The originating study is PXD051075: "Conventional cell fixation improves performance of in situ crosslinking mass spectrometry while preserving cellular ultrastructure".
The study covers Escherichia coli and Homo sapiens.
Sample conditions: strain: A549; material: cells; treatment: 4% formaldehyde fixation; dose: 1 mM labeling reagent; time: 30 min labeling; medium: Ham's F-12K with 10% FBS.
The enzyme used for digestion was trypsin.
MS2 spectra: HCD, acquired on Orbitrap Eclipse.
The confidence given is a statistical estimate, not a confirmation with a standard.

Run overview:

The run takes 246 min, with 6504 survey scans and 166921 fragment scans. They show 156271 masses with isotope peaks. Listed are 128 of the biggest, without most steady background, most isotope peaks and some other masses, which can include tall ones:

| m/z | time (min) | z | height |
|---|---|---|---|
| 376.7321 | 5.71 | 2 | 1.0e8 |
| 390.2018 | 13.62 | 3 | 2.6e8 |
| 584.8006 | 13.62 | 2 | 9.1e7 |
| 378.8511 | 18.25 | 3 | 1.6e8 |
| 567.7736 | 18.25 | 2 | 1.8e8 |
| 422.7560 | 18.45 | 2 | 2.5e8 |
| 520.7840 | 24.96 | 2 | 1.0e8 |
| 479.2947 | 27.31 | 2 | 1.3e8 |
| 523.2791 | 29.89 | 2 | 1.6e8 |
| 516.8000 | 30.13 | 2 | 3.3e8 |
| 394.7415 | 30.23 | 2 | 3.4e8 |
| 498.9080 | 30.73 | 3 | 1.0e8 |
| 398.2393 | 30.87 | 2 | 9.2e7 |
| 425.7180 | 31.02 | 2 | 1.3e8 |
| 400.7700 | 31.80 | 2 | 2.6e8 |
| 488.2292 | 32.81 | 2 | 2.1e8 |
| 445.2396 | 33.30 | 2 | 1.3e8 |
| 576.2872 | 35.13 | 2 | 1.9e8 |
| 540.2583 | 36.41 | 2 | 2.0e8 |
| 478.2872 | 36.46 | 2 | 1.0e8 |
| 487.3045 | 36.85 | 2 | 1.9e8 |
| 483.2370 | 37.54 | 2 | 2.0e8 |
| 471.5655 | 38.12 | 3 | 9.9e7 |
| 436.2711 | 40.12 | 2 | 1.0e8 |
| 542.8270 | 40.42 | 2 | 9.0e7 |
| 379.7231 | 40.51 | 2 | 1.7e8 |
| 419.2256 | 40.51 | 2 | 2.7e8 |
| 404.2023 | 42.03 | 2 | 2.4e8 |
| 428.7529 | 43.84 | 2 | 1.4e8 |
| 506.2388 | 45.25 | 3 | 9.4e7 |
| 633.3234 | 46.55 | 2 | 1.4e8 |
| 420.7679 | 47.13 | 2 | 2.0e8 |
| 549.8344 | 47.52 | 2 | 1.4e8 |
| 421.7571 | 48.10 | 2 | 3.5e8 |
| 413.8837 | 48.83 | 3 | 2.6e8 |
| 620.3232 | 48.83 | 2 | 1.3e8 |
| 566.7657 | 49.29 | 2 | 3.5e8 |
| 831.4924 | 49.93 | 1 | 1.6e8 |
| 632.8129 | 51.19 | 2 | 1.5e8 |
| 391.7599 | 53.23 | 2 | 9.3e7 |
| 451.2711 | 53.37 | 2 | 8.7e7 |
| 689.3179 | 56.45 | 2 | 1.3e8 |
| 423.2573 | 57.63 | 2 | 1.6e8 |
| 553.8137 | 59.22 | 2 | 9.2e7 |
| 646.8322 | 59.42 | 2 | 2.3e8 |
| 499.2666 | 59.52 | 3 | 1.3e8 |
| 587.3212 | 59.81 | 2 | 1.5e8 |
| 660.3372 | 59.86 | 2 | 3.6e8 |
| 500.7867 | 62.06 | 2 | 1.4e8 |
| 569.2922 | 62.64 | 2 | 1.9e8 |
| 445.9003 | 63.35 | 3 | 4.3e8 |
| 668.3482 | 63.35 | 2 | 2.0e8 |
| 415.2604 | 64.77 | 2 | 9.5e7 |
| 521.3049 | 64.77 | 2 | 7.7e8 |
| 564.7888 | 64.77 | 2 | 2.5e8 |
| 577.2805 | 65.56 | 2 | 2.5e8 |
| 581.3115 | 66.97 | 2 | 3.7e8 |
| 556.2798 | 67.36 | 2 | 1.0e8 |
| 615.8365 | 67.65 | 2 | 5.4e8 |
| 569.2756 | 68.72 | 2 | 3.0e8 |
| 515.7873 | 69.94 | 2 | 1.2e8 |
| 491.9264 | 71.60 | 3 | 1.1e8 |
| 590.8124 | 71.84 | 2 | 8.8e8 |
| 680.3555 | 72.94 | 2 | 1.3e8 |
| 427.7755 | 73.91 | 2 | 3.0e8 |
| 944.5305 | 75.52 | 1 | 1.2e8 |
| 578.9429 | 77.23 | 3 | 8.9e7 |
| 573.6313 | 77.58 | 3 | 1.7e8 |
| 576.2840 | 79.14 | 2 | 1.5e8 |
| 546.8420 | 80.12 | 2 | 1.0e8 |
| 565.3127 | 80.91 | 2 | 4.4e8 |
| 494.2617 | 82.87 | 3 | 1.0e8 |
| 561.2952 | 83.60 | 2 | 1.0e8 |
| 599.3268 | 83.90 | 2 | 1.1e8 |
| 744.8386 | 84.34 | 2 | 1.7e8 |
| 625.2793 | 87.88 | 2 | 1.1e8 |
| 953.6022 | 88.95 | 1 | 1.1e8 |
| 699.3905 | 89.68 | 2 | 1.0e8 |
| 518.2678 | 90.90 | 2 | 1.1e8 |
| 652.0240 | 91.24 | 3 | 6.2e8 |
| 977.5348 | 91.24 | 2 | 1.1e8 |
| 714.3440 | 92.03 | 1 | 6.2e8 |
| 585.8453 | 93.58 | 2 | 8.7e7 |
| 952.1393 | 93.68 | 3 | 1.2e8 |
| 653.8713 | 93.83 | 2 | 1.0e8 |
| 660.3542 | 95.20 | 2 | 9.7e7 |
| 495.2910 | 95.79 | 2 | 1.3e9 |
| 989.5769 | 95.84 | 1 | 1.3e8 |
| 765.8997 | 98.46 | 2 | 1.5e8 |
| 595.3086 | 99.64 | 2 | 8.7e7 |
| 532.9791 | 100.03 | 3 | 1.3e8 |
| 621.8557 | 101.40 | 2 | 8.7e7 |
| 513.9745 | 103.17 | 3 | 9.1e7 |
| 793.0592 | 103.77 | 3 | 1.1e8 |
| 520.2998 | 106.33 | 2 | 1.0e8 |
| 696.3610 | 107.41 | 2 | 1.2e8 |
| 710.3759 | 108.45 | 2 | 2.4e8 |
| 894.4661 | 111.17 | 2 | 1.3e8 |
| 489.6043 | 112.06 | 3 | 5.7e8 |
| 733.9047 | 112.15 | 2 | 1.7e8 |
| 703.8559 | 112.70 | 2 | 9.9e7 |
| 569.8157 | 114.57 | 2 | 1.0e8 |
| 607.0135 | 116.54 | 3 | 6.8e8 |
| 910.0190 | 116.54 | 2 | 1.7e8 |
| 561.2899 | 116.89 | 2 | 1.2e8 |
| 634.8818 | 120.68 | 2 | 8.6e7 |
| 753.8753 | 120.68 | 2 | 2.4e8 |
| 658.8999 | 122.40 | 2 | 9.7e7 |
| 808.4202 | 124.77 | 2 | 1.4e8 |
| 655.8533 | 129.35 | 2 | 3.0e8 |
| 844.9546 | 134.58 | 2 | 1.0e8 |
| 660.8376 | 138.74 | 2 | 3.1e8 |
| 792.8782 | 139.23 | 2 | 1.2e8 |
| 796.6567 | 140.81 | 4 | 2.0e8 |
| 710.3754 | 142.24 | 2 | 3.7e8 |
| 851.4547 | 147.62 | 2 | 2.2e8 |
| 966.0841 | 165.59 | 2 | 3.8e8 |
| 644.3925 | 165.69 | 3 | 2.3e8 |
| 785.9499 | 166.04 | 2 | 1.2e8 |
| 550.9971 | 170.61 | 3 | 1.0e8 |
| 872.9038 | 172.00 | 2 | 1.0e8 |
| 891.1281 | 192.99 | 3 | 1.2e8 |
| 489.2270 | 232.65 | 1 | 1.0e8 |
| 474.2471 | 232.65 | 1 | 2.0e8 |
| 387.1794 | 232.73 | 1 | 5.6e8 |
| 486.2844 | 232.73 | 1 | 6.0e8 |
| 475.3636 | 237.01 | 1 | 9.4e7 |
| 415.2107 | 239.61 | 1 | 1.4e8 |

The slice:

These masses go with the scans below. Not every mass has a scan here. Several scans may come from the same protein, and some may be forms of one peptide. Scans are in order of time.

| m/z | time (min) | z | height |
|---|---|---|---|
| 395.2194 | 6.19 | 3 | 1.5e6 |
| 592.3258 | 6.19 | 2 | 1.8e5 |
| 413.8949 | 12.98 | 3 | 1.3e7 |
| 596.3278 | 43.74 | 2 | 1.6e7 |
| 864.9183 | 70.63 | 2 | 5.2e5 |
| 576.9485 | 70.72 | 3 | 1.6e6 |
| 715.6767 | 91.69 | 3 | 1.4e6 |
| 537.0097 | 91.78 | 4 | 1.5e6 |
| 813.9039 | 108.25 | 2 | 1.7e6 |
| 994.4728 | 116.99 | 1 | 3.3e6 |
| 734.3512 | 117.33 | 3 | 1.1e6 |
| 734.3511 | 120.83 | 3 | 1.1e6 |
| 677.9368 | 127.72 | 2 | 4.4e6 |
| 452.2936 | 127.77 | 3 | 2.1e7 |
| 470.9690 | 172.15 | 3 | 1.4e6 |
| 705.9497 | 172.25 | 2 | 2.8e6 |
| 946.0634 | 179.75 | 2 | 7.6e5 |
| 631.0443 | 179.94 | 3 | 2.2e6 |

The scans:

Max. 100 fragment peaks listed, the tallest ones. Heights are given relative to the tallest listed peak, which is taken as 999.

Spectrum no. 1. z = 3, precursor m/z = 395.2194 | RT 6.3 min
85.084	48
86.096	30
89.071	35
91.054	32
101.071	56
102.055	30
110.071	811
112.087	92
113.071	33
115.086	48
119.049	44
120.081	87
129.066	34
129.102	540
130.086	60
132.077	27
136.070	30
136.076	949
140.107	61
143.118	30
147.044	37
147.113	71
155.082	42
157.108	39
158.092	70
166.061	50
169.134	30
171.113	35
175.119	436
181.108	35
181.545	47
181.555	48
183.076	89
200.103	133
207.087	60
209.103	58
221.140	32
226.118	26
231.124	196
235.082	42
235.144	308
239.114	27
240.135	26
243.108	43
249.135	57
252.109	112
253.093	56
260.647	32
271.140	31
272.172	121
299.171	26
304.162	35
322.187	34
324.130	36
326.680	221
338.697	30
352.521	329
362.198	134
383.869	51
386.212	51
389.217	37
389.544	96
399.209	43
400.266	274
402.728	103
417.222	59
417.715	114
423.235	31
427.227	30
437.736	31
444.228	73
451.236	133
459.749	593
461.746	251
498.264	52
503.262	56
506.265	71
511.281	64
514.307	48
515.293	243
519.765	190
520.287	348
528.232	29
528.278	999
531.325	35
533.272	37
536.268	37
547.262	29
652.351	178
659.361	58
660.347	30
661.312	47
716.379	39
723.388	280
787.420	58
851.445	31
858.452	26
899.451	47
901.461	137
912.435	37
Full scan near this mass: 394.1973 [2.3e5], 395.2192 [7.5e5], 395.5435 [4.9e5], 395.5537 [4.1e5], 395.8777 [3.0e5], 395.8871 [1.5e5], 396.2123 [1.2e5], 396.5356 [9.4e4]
Assignments:
101.07  Imm-Q
110.07  Imm-H
112.09  Imm-R-NH3
120.08  Imm-F
157.11  y1-H2O
158.09  y1-NH3
175.12  y1
249.14  b2-NH3
260.65  y4 2+
322.19  y2
338.70  y5 2+
352.52  y8 3+
389.22  prec-H2O 3+
389.54  prec-NH3 3+
399.21  int. NQR
402.73  y6 2+
423.24  y3
451.24  y7-NH3 2+
459.75  y7 2+
503.26  y4-NH3
519.77  y8-NH3 2+
520.29  y4
528.28  y8 2+
536.27  int. HNQR
659.36  y5-NH3
787.42  y6-NH3
901.46  y7-NH3
First choice: KHNQRPTFR - 99%
From: Filamin-A (FLNA, P21333)
Probable second peptide in the scan: YVAQAHDKPR [z=3] - y2 272.17, y3 400.27, y4 515.29, b5 533.27, y5 652.35, y6 723.39, y7 851.45

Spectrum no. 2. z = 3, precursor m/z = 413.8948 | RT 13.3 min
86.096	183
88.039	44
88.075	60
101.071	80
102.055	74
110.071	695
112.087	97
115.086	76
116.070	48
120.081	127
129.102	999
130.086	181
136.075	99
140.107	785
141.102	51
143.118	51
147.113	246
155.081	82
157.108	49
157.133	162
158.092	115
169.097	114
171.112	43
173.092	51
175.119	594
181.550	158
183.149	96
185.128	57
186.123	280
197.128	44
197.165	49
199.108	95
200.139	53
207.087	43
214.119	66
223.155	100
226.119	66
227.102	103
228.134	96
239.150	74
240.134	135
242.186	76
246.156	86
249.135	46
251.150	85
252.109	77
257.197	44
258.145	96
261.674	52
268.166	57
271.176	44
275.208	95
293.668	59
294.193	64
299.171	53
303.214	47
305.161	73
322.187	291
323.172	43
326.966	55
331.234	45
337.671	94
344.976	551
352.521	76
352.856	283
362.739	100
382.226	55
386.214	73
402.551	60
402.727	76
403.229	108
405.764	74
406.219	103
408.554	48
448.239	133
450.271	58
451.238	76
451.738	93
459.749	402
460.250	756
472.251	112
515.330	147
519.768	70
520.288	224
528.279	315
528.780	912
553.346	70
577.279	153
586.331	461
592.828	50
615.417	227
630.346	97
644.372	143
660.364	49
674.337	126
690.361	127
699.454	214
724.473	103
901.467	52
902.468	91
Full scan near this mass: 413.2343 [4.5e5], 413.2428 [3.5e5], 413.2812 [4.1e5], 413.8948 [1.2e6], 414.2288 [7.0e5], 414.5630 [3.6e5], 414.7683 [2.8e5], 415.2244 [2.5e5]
Relative to scan 1, this peptide measures about 56.03 Da heavier. Shared peaks include scan 1's y1, y4, y6 2+, y8 2+ and y8 3+.
Assignments:
101.07  Imm-Q
110.07  Imm-H
112.09  Imm-R-NH3
120.08  Imm-F
157.11  y1-H2O
157.13  a1
158.09  y1-NH3
175.12  y1
294.19  a2
305.16  b2-NH3
322.19  b2
352.52  y8 3+
402.73  y6 2+
451.24  b7-NH3 2+
459.75  b7 2+
519.77  y8-NH3 2+
520.29  y4
528.28  y8 2+
901.47  b7-NH3
First choice: K[Propionyl]HNQRPTFR - 75% / [Propionyl]-KHNQRPTFR - 10%
The peaks do not settle the modification site.
From: Filamin-A (FLNA, P21333)

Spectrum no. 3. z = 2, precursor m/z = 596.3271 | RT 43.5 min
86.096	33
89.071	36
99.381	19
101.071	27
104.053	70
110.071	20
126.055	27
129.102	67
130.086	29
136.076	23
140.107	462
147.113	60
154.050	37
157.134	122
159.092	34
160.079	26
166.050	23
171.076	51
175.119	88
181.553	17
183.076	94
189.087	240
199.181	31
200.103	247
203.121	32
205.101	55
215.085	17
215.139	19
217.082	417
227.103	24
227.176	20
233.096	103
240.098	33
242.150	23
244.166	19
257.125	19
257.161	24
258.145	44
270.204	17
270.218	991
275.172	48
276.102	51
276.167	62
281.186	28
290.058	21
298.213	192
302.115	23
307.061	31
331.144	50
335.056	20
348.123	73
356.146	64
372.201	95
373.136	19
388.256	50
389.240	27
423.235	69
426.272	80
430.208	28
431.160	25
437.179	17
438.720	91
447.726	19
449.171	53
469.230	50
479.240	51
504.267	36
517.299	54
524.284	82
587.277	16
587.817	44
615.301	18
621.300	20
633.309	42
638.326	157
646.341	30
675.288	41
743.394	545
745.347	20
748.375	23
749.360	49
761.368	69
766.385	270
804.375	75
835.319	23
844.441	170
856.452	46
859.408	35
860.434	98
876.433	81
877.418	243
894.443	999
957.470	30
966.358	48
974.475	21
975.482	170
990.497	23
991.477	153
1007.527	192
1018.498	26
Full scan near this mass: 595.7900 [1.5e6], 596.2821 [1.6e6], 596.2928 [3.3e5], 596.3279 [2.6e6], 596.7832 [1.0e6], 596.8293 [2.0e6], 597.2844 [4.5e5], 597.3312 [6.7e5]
Assignments:
86.10  Imm-L/I
101.07  Imm-Q
157.13  a1
175.12  y1
242.15  int. IQ
257.13  int. QQ
270.22  a2
276.17  y2
281.19  b2-NH3
298.21  b2
423.24  y3
426.27  b3
438.72  y7-H2O 2+
447.73  y7 2+
504.27  y8 2+
524.28  y4
587.82  prec-NH3 2+
621.30  y5-NH3
638.33  y5
748.38  y6-H2O
749.36  y6-NH3
766.39  y6
876.43  y7-H2O
877.42  y7-NH3
894.44  y7
990.50  y8-NH3
1007.53  y8
First choice: K[Propionyl]IQQNTFTR - 90%
From: Filamin-A (FLNA, P21333) (or a close relative)

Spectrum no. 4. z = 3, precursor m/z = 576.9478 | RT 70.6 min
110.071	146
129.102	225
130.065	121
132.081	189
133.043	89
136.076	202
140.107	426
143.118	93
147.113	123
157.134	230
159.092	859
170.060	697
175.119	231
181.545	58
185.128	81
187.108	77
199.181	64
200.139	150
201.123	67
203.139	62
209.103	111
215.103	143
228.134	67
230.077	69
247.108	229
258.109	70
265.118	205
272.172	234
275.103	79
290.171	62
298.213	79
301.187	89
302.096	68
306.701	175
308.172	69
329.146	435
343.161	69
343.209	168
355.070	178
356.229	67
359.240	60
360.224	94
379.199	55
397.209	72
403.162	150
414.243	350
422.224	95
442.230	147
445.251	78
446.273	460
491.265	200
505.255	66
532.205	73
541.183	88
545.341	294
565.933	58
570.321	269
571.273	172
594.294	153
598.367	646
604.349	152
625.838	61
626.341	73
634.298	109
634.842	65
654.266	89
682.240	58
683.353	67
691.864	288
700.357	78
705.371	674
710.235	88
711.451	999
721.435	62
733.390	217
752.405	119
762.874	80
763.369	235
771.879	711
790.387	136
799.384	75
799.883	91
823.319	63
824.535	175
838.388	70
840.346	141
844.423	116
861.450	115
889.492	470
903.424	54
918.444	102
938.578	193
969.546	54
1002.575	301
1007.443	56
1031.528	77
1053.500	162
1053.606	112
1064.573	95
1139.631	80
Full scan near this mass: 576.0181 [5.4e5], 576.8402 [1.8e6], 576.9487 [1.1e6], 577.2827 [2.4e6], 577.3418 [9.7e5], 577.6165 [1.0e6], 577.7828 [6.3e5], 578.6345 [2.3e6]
Assignments:
110.07  Imm-H
133.04  Imm-C(cam)
159.09  Imm-W
175.12  y1
359.24  y2
445.25  y6 2+
446.27  y3
541.18  int. C[Carbamidomethyl]NEH
545.34  y4
570.32  y8 2+
571.27  prec-NH3 3+
625.84  y9-H2O 2+
626.34  y9-H2O 2+ M+1
634.84  y9 2+
683.35  y10-NH3 2+
691.86  y10 2+
705.37  y5
710.24  b5-NH3
762.87  y11-H2O 2+
763.37  y11-NH3 2+
771.88  y11 2+
823.32  b6-NH3
840.35  b6
889.49  y6
1002.58  y7
1007.44  b7-NH3
1139.63  y8
First choice: WC[Carbamidomethyl]NEHLK[Propionyl]C[Carbamidomethyl]VSK[Propionyl]R - 90%
From: Filamin-A (FLNA, P21333)

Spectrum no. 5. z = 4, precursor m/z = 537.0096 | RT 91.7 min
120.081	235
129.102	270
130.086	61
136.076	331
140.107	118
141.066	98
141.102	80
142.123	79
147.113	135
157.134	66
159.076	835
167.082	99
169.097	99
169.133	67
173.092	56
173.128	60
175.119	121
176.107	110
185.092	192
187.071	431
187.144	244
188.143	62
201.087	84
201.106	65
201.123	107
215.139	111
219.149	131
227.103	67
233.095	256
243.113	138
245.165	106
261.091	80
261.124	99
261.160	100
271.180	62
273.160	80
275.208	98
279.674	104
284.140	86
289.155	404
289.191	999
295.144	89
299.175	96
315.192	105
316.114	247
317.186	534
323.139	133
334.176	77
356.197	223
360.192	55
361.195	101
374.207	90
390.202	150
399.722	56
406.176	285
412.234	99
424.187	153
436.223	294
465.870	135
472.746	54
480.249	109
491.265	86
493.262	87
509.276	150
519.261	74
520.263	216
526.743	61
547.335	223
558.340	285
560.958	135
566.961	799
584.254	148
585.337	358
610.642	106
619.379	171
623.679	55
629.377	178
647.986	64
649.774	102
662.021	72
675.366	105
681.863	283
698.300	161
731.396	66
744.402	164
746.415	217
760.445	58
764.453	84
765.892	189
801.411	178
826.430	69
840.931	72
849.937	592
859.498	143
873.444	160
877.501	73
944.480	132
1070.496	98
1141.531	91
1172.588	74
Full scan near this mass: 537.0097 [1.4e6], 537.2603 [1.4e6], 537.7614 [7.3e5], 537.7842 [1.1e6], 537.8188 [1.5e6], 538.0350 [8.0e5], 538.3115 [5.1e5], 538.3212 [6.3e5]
Assignments:
129.10  y1-H2O
130.09  y1-NH3
147.11  y1
159.08  a2
187.07  b2
275.21  y2
279.67  y4 2+
315.19  y5 2+
316.11  b3
412.23  int. PWK
472.75  y8 2+
558.34  y4
566.96  y15 3+
610.64  y16 3+
629.38  y5
744.40  y6
765.89  y13 2+
801.41  y14 2+
840.93  y15-H2O 2+
849.94  y15 2+
873.44  y7
944.48  y8
1172.59  y10
First choice: DAEMPATEKDLAEDAPWKK - 99%
From: Filamin-A (FLNA, P21333)

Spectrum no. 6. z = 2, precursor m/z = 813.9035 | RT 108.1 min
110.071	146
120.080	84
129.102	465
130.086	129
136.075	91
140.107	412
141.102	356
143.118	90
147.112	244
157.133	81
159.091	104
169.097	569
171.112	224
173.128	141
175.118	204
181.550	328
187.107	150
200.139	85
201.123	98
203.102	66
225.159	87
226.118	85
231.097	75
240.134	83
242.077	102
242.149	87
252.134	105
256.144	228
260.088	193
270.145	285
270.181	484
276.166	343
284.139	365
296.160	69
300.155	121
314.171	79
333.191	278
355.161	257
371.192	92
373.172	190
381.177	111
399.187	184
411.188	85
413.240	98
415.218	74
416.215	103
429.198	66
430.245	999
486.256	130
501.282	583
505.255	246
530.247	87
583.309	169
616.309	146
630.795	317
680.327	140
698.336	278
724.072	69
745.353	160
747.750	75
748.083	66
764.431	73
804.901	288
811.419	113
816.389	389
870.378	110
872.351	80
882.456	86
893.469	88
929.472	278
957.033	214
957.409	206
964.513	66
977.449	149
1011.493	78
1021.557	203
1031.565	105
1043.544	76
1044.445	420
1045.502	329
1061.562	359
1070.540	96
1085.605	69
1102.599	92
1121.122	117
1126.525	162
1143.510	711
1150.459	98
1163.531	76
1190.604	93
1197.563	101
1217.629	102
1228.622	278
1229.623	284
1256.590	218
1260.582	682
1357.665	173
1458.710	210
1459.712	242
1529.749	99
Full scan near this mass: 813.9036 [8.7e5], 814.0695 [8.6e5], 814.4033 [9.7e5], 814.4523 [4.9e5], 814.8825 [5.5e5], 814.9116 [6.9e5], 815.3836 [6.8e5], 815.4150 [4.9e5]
Assignments:
129.10  y1-H2O
130.09  y1-NH3
141.10  a2
147.11  y1
159.09  Imm-W
169.10  b2
242.15  a3
252.13  b3-H2O
270.15  b3
296.16  int. LAE-H2O
300.16  int. DLA
314.17  int. LAE
333.19  y2
371.19  a4
381.18  b4-H2O
399.19  b4
411.19  int. EK[Propionyl]D-H2O
413.24  int. K[Propionyl]DL
415.22  int. TEK[Propionyl]
429.20  int. EK[Propionyl]D
430.25  y3
486.26  int. ATEK[Propionyl]
501.28  y4
530.25  int. TEK[Propionyl]D
583.31  b5
616.31  y5
680.33  b6-H2O
698.34  b6
745.35  y6
804.90  prec-H2O 2+
811.42  b7
816.39  y7
882.46  b8
929.47  y8
1011.49  b9
1126.53  b10
1197.56  b11
1228.62  y10
1229.62  y10 M+1
1357.67  y11
1458.71  y12
1459.71  y12 M+1
1529.75  y13
First choice: PATEK[Propionyl]DLAEDAPWK - 90%
From: Filamin-A (FLNA, P21333)

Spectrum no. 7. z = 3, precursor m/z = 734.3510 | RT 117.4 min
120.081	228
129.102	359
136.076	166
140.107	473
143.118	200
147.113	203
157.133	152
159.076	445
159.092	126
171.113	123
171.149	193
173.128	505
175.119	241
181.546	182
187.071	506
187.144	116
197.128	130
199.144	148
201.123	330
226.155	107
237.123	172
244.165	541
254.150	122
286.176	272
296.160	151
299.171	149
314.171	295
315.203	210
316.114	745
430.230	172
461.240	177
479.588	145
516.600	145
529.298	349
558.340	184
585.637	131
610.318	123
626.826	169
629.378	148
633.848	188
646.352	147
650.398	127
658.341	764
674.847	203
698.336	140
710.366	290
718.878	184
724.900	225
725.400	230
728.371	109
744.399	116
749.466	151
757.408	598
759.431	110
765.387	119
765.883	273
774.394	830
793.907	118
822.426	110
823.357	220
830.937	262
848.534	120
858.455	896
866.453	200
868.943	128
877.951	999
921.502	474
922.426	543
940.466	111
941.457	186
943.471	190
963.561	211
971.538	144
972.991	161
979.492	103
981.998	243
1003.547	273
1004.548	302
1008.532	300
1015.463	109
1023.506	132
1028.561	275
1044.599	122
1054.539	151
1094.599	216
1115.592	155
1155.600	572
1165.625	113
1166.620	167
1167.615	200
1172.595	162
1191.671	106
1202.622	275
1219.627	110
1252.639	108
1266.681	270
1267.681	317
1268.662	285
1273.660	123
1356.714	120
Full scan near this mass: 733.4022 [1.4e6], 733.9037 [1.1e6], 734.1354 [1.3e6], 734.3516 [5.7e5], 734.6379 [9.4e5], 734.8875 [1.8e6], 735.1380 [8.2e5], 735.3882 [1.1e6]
Relative to scan 5, the neutral mass is about 56.02 Da heavier. Shared peaks include that scan's b2, b3, y1, y4, y5, y6 and y10. Shifted by that mass, divided by the ion's charge: that scan's y13 2+ to 793.91, y15 2+ to 877.95.
Assignments:
129.10  y1-H2O
147.11  y1
159.08  a2
159.09  Imm-W
187.07  b2
316.11  b3
558.34  y4
629.38  y5
744.40  y6
793.91  y13 2+
868.94  y15-H2O 2+
877.95  y15 2+
943.47  y16 2+
1172.60  y10
1356.71  y11
First choice: DAEMPATEK[Propionyl]DLAEDAPWKK - 90%
From: Filamin-A (FLNA, P21333)

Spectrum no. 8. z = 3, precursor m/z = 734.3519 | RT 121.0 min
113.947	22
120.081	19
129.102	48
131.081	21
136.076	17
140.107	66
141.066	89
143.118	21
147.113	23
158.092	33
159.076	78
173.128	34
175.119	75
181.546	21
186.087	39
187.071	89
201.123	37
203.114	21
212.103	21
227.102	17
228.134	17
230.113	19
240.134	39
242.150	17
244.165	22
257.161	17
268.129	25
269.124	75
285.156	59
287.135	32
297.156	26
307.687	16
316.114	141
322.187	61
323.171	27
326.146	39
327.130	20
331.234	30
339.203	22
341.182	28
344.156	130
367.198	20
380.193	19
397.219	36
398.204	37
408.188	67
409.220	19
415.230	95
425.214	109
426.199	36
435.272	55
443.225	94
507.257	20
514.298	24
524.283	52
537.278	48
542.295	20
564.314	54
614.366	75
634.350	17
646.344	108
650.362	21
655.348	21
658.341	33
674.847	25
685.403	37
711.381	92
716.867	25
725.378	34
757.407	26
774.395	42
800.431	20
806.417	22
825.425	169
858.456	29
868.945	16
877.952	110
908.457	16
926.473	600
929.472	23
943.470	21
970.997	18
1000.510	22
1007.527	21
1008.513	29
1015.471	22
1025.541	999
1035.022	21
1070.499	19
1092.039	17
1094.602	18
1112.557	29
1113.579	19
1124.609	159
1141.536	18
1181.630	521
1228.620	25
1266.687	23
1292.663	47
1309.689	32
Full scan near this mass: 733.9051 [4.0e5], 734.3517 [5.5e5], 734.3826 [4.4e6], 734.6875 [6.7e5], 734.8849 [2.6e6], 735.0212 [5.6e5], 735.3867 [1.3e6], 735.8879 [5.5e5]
Assignments:
129.10  y1-H2O
147.11  y1
159.08  a2
187.07  b2
307.69  y4 2+
316.11  b3
331.23  y2
614.37  y4
685.40  y5
800.43  y6
868.95  y15-H2O 2+
877.95  y15 2+
929.47  y7
943.47  y16 2+
1000.51  y8
1228.62  y10
First choice: DAEMPATEKDLAEDAPWK[Propionyl]K - 40% / something unlisted - 60%
From: Filamin-A (FLNA, P21333), if the peptide is right

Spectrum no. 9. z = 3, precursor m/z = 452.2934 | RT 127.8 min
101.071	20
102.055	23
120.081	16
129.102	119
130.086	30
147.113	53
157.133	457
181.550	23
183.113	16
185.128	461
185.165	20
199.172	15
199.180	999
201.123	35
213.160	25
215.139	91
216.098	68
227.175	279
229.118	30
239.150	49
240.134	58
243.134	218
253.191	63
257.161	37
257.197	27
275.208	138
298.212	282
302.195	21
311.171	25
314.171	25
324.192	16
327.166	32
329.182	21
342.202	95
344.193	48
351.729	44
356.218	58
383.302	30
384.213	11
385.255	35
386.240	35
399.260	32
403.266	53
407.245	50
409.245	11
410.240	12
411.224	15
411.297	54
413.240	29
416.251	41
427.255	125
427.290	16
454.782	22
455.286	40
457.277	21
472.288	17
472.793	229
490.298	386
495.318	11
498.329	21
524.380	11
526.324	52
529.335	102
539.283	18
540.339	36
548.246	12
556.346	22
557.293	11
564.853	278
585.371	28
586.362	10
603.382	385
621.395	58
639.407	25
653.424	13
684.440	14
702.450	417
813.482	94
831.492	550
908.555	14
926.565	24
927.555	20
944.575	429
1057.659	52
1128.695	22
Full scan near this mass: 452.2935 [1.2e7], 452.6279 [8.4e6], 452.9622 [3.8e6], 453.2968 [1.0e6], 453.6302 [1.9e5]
Assignments:
101.07  Imm-Q
102.06  Imm-E
129.10  y1-H2O
130.09  y1-NH3
147.11  y1
157.13  int. IA-CO
183.11  int. LS-H2O
185.13  int. IA
185.17  int. VL-CO
199.18  a2
201.12  int. LS
213.16  int. VL
215.14  int. LE-CO
216.10  int. SQ
227.18  b2
229.12  int. EV
243.13  int. LE
257.16  int. QK
257.20  y2-H2O
275.21  y2
298.21  b3
302.20  y5 2+
311.17  int. LSQ-H2O
324.19  int. LEV-H2O
329.18  int. LSQ
342.20  int. LEV
344.19  int. SQK
351.73  y6 2+
356.22  int. LLE
383.30  a4
385.26  y3-H2O
386.24  y3-NH3
403.27  y3
407.25  y7-H2O 2+
411.30  b4
416.25  y7 2+
427.26  int. ALLE
455.29  int. LLEV
457.28  int. LSQK
472.29  y4-H2O
472.79  y8 2+
490.30  y4
524.38  b5
529.34  y9 2+
564.85  y10 2+
585.37  y5-H2O
586.36  y5-NH3
603.38  y5
621.40  y11 2+
653.42  b6
684.44  y6-H2O
702.45  y6
813.48  y7-H2O
831.49  y7
926.57  y8-H2O
927.56  y8-NH3
944.58  y8
1057.66  y9
1128.70  y10
First choice: LIALLEVLSQKK - 99%
From: Filamin-A (FLNA, P21333)

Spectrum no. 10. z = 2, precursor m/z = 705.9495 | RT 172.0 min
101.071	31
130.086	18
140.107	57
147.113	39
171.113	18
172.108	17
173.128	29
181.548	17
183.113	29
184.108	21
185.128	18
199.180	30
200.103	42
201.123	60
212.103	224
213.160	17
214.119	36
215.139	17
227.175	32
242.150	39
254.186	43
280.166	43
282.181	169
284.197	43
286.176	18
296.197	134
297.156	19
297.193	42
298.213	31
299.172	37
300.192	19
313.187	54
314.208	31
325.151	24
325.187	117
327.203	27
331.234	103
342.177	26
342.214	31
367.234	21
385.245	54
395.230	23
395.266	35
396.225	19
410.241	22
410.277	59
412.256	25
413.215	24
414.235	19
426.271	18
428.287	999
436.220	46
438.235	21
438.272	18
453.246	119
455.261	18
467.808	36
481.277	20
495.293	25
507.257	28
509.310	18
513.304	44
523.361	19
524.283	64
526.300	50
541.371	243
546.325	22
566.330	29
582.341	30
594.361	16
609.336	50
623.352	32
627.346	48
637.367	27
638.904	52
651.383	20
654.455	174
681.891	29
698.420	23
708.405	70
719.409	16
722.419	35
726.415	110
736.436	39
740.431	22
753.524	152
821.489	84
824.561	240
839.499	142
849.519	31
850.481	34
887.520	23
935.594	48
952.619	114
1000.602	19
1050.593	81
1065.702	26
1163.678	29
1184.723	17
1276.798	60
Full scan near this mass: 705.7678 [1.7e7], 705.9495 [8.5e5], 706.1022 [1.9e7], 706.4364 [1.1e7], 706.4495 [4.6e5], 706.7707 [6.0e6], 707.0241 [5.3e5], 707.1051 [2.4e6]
Assignments:
101.07  Imm-Q
130.09  y1-NH3
147.11  y1
199.18  a2
227.18  b2
298.21  b3
314.21  y2-NH3
331.23  y2
546.33  y4
887.52  y7
1000.60  y8
1184.72  y10
First choice: LIALLEVLSQK[Propionyl]K - 40% / something unlisted - 60%
From: Filamin-A (FLNA, P21333), if the peptide is right

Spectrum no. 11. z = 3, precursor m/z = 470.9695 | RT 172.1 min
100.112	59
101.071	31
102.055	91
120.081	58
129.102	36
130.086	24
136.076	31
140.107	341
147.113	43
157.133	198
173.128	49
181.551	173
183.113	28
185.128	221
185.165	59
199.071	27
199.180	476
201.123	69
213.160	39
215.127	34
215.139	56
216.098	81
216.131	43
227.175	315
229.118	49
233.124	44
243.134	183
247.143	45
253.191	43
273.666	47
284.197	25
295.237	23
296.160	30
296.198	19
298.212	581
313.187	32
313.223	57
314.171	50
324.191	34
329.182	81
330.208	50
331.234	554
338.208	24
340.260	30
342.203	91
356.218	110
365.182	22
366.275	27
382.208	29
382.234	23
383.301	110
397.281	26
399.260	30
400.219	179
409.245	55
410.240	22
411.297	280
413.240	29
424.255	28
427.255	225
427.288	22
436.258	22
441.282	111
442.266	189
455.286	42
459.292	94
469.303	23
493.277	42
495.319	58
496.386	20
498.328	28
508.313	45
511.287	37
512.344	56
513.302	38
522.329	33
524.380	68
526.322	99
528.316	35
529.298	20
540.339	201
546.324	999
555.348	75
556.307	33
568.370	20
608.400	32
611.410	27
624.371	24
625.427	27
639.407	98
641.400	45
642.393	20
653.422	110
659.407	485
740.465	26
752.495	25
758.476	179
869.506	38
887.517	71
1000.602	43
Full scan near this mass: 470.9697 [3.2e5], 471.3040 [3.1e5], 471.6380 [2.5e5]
Against scan 9, this peptide measures about 56.03 Da heavier. Shared peaks include scan 9's b2, b3, b4, b5, b6 and y1. Shifted by that mass, divided by the ion's charge: scan 9's y2 to 331.23, y3 to 459.29, y4 to 546.32, y5 to 659.41, y5 2+ to 330.21.
Assignments:
101.07  Imm-Q
102.06  Imm-E
129.10  y1-H2O
130.09  y1-NH3
147.11  y1
157.13  int. IA-CO
173.13  int. LS-CO
183.11  int. LS-H2O
185.13  int. IA
185.17  int. VL-CO
199.18  a2
201.12  int. LS
213.16  int. VL
215.14  int. LE-CO
216.10  int. SQ
227.18  b2
229.12  int. EV
243.13  int. LE
273.67  y4 2+
298.21  b3
313.19  int. QK[Propionyl]
313.22  y2-H2O
324.19  int. LEV-H2O
329.18  int. LSQ
330.21  y5 2+
331.23  y2
338.21  int. LLE-H2O
342.20  int. LEV
356.22  int. LLE
382.21  int. SQK[Propionyl]-H2O
383.30  a4
400.22  int. SQK[Propionyl]
411.30  b4
427.26  int. ALLE
441.28  y3-H2O
442.27  y3-NH3
455.29  int. LLEV
459.29  y3
496.39  a5
513.30  int. LSQK[Propionyl]
524.38  b5
528.32  y4-H2O
529.30  y4-NH3
546.32  y4
625.43  a6
641.40  y5-H2O
653.42  b6
659.41  y5
740.47  y6-H2O
752.50  b7
758.48  y6
869.51  y7-H2O
887.52  y7
1000.60  y8
First choice: LIALLEVLSQK[Propionyl]K - 90%
From: Filamin-A (FLNA, P21333)

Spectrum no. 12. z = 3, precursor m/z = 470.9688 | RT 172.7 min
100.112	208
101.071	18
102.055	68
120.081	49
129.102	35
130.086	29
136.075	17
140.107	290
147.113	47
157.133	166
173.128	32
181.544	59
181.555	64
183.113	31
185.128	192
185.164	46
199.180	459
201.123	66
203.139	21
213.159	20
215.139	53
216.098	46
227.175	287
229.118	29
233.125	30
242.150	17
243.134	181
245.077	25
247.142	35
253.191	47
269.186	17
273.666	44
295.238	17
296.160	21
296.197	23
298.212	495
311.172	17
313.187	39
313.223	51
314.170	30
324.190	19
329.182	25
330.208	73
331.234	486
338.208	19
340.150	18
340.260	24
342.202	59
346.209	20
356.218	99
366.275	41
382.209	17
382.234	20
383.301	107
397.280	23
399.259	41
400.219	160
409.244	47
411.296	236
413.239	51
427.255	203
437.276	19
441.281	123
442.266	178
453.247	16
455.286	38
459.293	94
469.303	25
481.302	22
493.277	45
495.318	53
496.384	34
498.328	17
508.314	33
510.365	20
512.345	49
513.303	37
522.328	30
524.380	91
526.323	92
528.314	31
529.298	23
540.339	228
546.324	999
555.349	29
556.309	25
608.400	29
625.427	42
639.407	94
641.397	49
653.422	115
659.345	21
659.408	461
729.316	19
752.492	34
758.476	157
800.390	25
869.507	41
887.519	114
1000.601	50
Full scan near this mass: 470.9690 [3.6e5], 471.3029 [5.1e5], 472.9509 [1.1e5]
The same precursor as scan 11. Shared peaks include scan 11's y3, y4, y4 2+, y5, y5 2+, y6, y7 and y8.
Assignments:
101.07  Imm-Q
102.06  Imm-E
129.10  y1-H2O
130.09  y1-NH3
147.11  y1
157.13  int. IA-CO
173.13  int. LS-CO
183.11  int. LS-H2O
185.13  int. IA
185.16  int. VL-CO
199.18  a2
201.12  int. LS
213.16  int. VL
215.14  int. LE-CO
216.10  int. SQ
227.18  b2
229.12  int. EV
243.13  int. LE
273.67  y4 2+
298.21  b3
311.17  int. LSQ-H2O
313.19  int. QK[Propionyl]
313.22  y2-H2O
324.19  int. LEV-H2O
329.18  int. LSQ
330.21  y5 2+
331.23  y2
338.21  int. LLE-H2O
342.20  int. LEV
356.22  int. LLE
382.21  int. SQK[Propionyl]-H2O
383.30  a4
400.22  int. SQK[Propionyl]
411.30  b4
427.26  int. ALLE
441.28  y3-H2O
442.27  y3-NH3
455.29  int. LLEV
459.29  y3
496.38  a5
513.30  int. LSQK[Propionyl]
524.38  b5
528.31  y4-H2O
529.30  y4-NH3
546.32  y4
625.43  a6
641.40  y5-H2O
653.42  b6
659.41  y5
752.49  b7
758.48  y6
869.51  y7-H2O
887.52  y7
1000.60  y8
First choice: LIALLEVLSQK[Propionyl]K - 90%
From: Filamin-A (FLNA, P21333)

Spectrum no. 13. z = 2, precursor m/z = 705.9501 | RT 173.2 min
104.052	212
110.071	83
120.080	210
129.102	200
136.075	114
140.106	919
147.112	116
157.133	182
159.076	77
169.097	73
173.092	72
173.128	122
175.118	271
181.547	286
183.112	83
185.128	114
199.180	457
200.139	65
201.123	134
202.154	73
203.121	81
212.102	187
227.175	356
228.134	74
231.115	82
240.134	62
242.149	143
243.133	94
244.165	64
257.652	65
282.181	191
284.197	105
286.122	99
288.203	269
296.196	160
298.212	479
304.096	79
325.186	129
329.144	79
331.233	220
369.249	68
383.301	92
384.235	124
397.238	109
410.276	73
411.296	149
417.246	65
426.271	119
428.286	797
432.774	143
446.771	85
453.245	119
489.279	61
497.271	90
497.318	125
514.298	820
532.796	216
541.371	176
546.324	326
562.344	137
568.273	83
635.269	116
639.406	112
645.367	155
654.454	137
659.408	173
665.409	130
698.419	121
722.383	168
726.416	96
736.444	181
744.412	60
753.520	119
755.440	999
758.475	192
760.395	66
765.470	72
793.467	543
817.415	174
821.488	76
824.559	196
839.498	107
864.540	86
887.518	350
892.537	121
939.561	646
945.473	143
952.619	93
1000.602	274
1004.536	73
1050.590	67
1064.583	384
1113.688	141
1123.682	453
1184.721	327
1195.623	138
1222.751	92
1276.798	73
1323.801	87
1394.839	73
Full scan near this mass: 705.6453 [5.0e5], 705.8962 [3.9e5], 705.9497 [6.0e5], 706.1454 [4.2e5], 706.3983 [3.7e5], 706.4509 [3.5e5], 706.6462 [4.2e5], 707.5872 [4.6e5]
Same neutral mass as scan 11, in a different charge state. The peaks in common include that scan's b4, y1, y2, y4, y5, y6, y7 and y8.
Assignments:
129.10  y1-H2O
147.11  y1
199.18  a2
227.18  b2
298.21  b3
331.23  y2
383.30  a4
411.30  b4
546.32  y4
659.41  y5
758.48  y6
887.52  y7
1000.60  y8
1113.69  y9
1184.72  y10
First choice: LIALLEVLSQK[Propionyl]K - 90%
From: Filamin-A (FLNA, P21333)

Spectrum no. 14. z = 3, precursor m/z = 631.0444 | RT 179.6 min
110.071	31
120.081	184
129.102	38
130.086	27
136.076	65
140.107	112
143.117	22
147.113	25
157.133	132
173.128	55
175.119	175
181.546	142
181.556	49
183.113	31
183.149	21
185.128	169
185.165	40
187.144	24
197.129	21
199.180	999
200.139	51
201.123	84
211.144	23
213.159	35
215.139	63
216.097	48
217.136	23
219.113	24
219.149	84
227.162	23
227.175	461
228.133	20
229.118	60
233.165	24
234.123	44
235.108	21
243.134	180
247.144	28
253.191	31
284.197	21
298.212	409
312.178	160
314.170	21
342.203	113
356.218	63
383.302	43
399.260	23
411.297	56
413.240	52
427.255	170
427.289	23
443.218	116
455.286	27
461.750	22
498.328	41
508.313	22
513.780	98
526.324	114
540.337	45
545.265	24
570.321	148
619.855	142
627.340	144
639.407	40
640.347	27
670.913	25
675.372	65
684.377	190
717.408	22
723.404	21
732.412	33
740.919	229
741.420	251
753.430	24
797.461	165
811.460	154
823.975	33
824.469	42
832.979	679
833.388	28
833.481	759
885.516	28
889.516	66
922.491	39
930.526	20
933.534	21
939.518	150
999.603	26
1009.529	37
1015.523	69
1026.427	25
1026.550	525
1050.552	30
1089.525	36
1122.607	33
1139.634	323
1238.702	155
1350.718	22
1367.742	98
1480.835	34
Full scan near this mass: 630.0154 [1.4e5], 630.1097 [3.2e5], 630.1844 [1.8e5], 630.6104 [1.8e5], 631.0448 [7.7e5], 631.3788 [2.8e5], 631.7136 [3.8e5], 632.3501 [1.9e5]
Against scan 11, the neutral mass is about 480.22 Da heavier. The peaks in common include scan 11's b2, b3 and b4. Moved by the same mass, divided by the ion's charge: scan 11's y1 to 627.34 (y4 here), y2 to 811.46 (y5 here), y3 to 939.52 (y6 here), y4 to 1026.55 (y7 here), y4 2+ to 513.78 (y7 2+ here).
Assignments:
110.07  Imm-H
157.13  int. IA-CO
173.13  int. LS-CO
175.12  y1
183.11  int. LS-H2O
185.13  int. IA
185.17  int. VL-CO
199.18  a2
201.12  int. LS
213.16  int. VL
215.14  int. LE-CO
216.10  int. SQ
227.18  b2
229.12  int. EV
243.13  int. LE
298.21  b3
312.18  y2
314.17  y4 2+
342.20  int. LEV
356.22  int. LLE
383.30  a4
411.30  b4
427.26  int. ALLE
443.22  y3
455.29  int. LLEV
461.75  y6-NH3 2+
513.78  y7 2+
570.32  y8 2+
619.86  y9 2+
627.34  y4
675.37  y10-H2O 2+
684.38  y10 2+
732.41  y11-NH3 2+
740.92  y11 2+
741.42  y11 2+ M+1
797.46  y12 2+
811.46  y5
823.98  y13-H2O 2+
824.47  y13-NH3 2+
832.98  y13 2+
833.48  y13 2+ M+1
889.52  y14 2+
922.49  y6-NH3
939.52  y6
1009.53  y7-NH3
1026.55  y7
1122.61  y8-NH3
1139.63  y8
1238.70  y9
1350.72  y10-NH3
1367.74  y10
1480.84  y11
First choice: LIALLEVLSQK[Propionyl]K[Propionyl]MHR - 90%
From: Filamin-A (FLNA, P21333)

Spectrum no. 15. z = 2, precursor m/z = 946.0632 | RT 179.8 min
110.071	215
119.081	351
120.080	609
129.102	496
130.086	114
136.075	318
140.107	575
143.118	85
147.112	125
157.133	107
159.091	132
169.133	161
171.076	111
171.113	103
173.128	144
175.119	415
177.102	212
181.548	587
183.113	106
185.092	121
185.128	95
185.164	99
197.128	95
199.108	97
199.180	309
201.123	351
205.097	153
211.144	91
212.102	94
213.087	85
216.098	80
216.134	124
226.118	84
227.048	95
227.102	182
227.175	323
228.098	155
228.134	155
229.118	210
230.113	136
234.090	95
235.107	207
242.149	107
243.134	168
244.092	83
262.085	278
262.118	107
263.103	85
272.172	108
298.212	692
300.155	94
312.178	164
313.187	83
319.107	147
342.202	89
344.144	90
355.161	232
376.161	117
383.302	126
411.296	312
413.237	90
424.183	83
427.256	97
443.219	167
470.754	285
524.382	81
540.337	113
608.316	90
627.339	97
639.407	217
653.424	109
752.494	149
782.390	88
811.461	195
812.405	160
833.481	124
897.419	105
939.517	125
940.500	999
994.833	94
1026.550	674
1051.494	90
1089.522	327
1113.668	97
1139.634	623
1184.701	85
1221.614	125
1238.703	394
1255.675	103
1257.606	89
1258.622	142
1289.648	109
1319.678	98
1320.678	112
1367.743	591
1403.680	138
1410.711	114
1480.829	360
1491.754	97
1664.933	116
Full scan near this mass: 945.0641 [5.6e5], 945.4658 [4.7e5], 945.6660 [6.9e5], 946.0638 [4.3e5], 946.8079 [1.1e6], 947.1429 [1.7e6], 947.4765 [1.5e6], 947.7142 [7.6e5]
The same neutral mass as scan 14, at another charge and at about the same time. Recurring here: scan 14's y4, y5, y6, y7, y8, y9, y10 and y11.
Assignments:
110.07  Imm-H
175.12  y1
199.18  a2
227.18  b2
298.21  b3
312.18  y2
342.20  int. LEV
383.30  a4
411.30  b4
427.26  int. ALLE
443.22  y3
524.38  b5
627.34  y4
653.42  b6
752.49  b7
811.46  y5
939.52  y6
1026.55  y7
1139.63  y8
1238.70  y9
1367.74  y10
1480.83  y11
First choice: LIALLEVLSQK[Propionyl]K[Propionyl]MHR - 90%
From: Filamin-A (FLNA, P21333)

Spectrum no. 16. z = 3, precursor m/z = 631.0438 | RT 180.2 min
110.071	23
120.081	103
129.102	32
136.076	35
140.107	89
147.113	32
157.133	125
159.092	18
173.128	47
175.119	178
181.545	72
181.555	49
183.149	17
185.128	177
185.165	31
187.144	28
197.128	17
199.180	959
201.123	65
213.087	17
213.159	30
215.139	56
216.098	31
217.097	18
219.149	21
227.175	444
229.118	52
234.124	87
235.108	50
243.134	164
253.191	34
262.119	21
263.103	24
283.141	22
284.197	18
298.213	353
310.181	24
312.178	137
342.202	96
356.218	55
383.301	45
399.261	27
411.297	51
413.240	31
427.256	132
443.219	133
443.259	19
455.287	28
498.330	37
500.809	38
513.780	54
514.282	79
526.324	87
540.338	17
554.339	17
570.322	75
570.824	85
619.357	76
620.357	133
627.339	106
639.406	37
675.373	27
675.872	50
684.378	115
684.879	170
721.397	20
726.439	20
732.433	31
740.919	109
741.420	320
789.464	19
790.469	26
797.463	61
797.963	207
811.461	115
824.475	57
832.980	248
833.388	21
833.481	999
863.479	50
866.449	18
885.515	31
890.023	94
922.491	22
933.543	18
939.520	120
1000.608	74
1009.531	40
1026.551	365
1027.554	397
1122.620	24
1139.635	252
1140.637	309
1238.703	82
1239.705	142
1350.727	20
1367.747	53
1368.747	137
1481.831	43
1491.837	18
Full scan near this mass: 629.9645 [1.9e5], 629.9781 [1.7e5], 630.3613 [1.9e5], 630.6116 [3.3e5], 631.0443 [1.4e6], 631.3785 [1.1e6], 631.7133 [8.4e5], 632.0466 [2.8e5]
Same precursor as scan 14. The peaks in common include that scan's y8, y8 2+, y9, y10, y10 2+, y11 2+, y12 2+ and y13 2+.
Assignments:
110.07  Imm-H
157.13  int. IA-CO
173.13  int. LS-CO
175.12  y1
185.13  int. IA
185.17  int. VL-CO
199.18  a2
201.12  int. LS
213.16  int. VL
215.14  int. LE-CO
216.10  int. SQ
227.18  b2
229.12  int. EV
243.13  int. LE
298.21  b3
312.18  y2
342.20  int. LEV
356.22  int. LLE
383.30  a4
411.30  b4
427.26  int. ALLE
443.22  y3
455.29  int. LLEV
513.78  y7 2+
570.32  y8 2+
570.82  y8 2+ M+1
627.34  y4
675.37  y10-H2O 2+
684.38  y10 2+
684.88  y10 2+ M+1
740.92  y11 2+
797.46  y12 2+
811.46  y5
832.98  y13 2+
922.49  y6-NH3
939.52  y6
1009.53  y7-NH3
1026.55  y7
1027.55  y7 M+1
1139.64  y8
1140.64  y8 M+1
1238.70  y9
1350.73  y10-NH3
1367.75  y10
First choice: LIALLEVLSQK[Propionyl]K[Propionyl]MHR - 90%
From: Filamin-A (FLNA, P21333)

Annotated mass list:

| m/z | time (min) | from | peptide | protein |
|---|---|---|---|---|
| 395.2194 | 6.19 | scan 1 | KHNQRPTFR | FLNA |
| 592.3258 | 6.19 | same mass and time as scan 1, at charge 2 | KHNQRPTFR | FLNA |
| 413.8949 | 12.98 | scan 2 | K[Propionyl]HNQRPTFR (site uncertain) | FLNA |
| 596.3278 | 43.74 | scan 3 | K[Propionyl]IQQNTFTR | FLNA (or a close relative) |
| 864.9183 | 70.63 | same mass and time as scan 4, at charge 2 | WC[Carbamidomethyl]NEHLK[Propionyl]C[Carbamidomethyl]VSK[Propionyl]R | FLNA |
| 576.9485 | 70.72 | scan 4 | WC[Carbamidomethyl]NEHLK[Propionyl]C[Carbamidomethyl]VSK[Propionyl]R | FLNA |
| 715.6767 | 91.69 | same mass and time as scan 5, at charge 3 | DAEMPATEKDLAEDAPWKK | FLNA |
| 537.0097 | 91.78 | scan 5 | DAEMPATEKDLAEDAPWKK | FLNA |
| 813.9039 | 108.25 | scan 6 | PATEK[Propionyl]DLAEDAPWK | FLNA |
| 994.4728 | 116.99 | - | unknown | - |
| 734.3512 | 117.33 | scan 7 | DAEMPATEK[Propionyl]DLAEDAPWKK | FLNA |
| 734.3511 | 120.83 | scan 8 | DAEMPATEKDLAEDAPWK[Propionyl]K (only a guess) | FLNA, if the peptide is right |
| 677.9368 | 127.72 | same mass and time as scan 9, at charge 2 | LIALLEVLSQKK | FLNA |
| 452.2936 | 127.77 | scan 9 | LIALLEVLSQKK | FLNA |
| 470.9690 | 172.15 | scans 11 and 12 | LIALLEVLSQK[Propionyl]K | FLNA |
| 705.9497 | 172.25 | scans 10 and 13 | LIALLEVLSQK[Propionyl]K | FLNA |
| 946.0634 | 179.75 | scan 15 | LIALLEVLSQK[Propionyl]K[Propionyl]MHR | FLNA |
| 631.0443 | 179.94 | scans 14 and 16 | LIALLEVLSQK[Propionyl]K[Propionyl]MHR | FLNA |

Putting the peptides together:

- Scans 1, 2, 3, 4, 5, 6, 7, 9, 11, 12, 13, 14, 15 and 16: 7 peptides of Filamin-A (FLNA, P21333). These scans cover residues 25-63 and 77-100 of its 2647 residues. 1 of the peptides could also come from a close relative. Scans 8 and 10 may belong here too.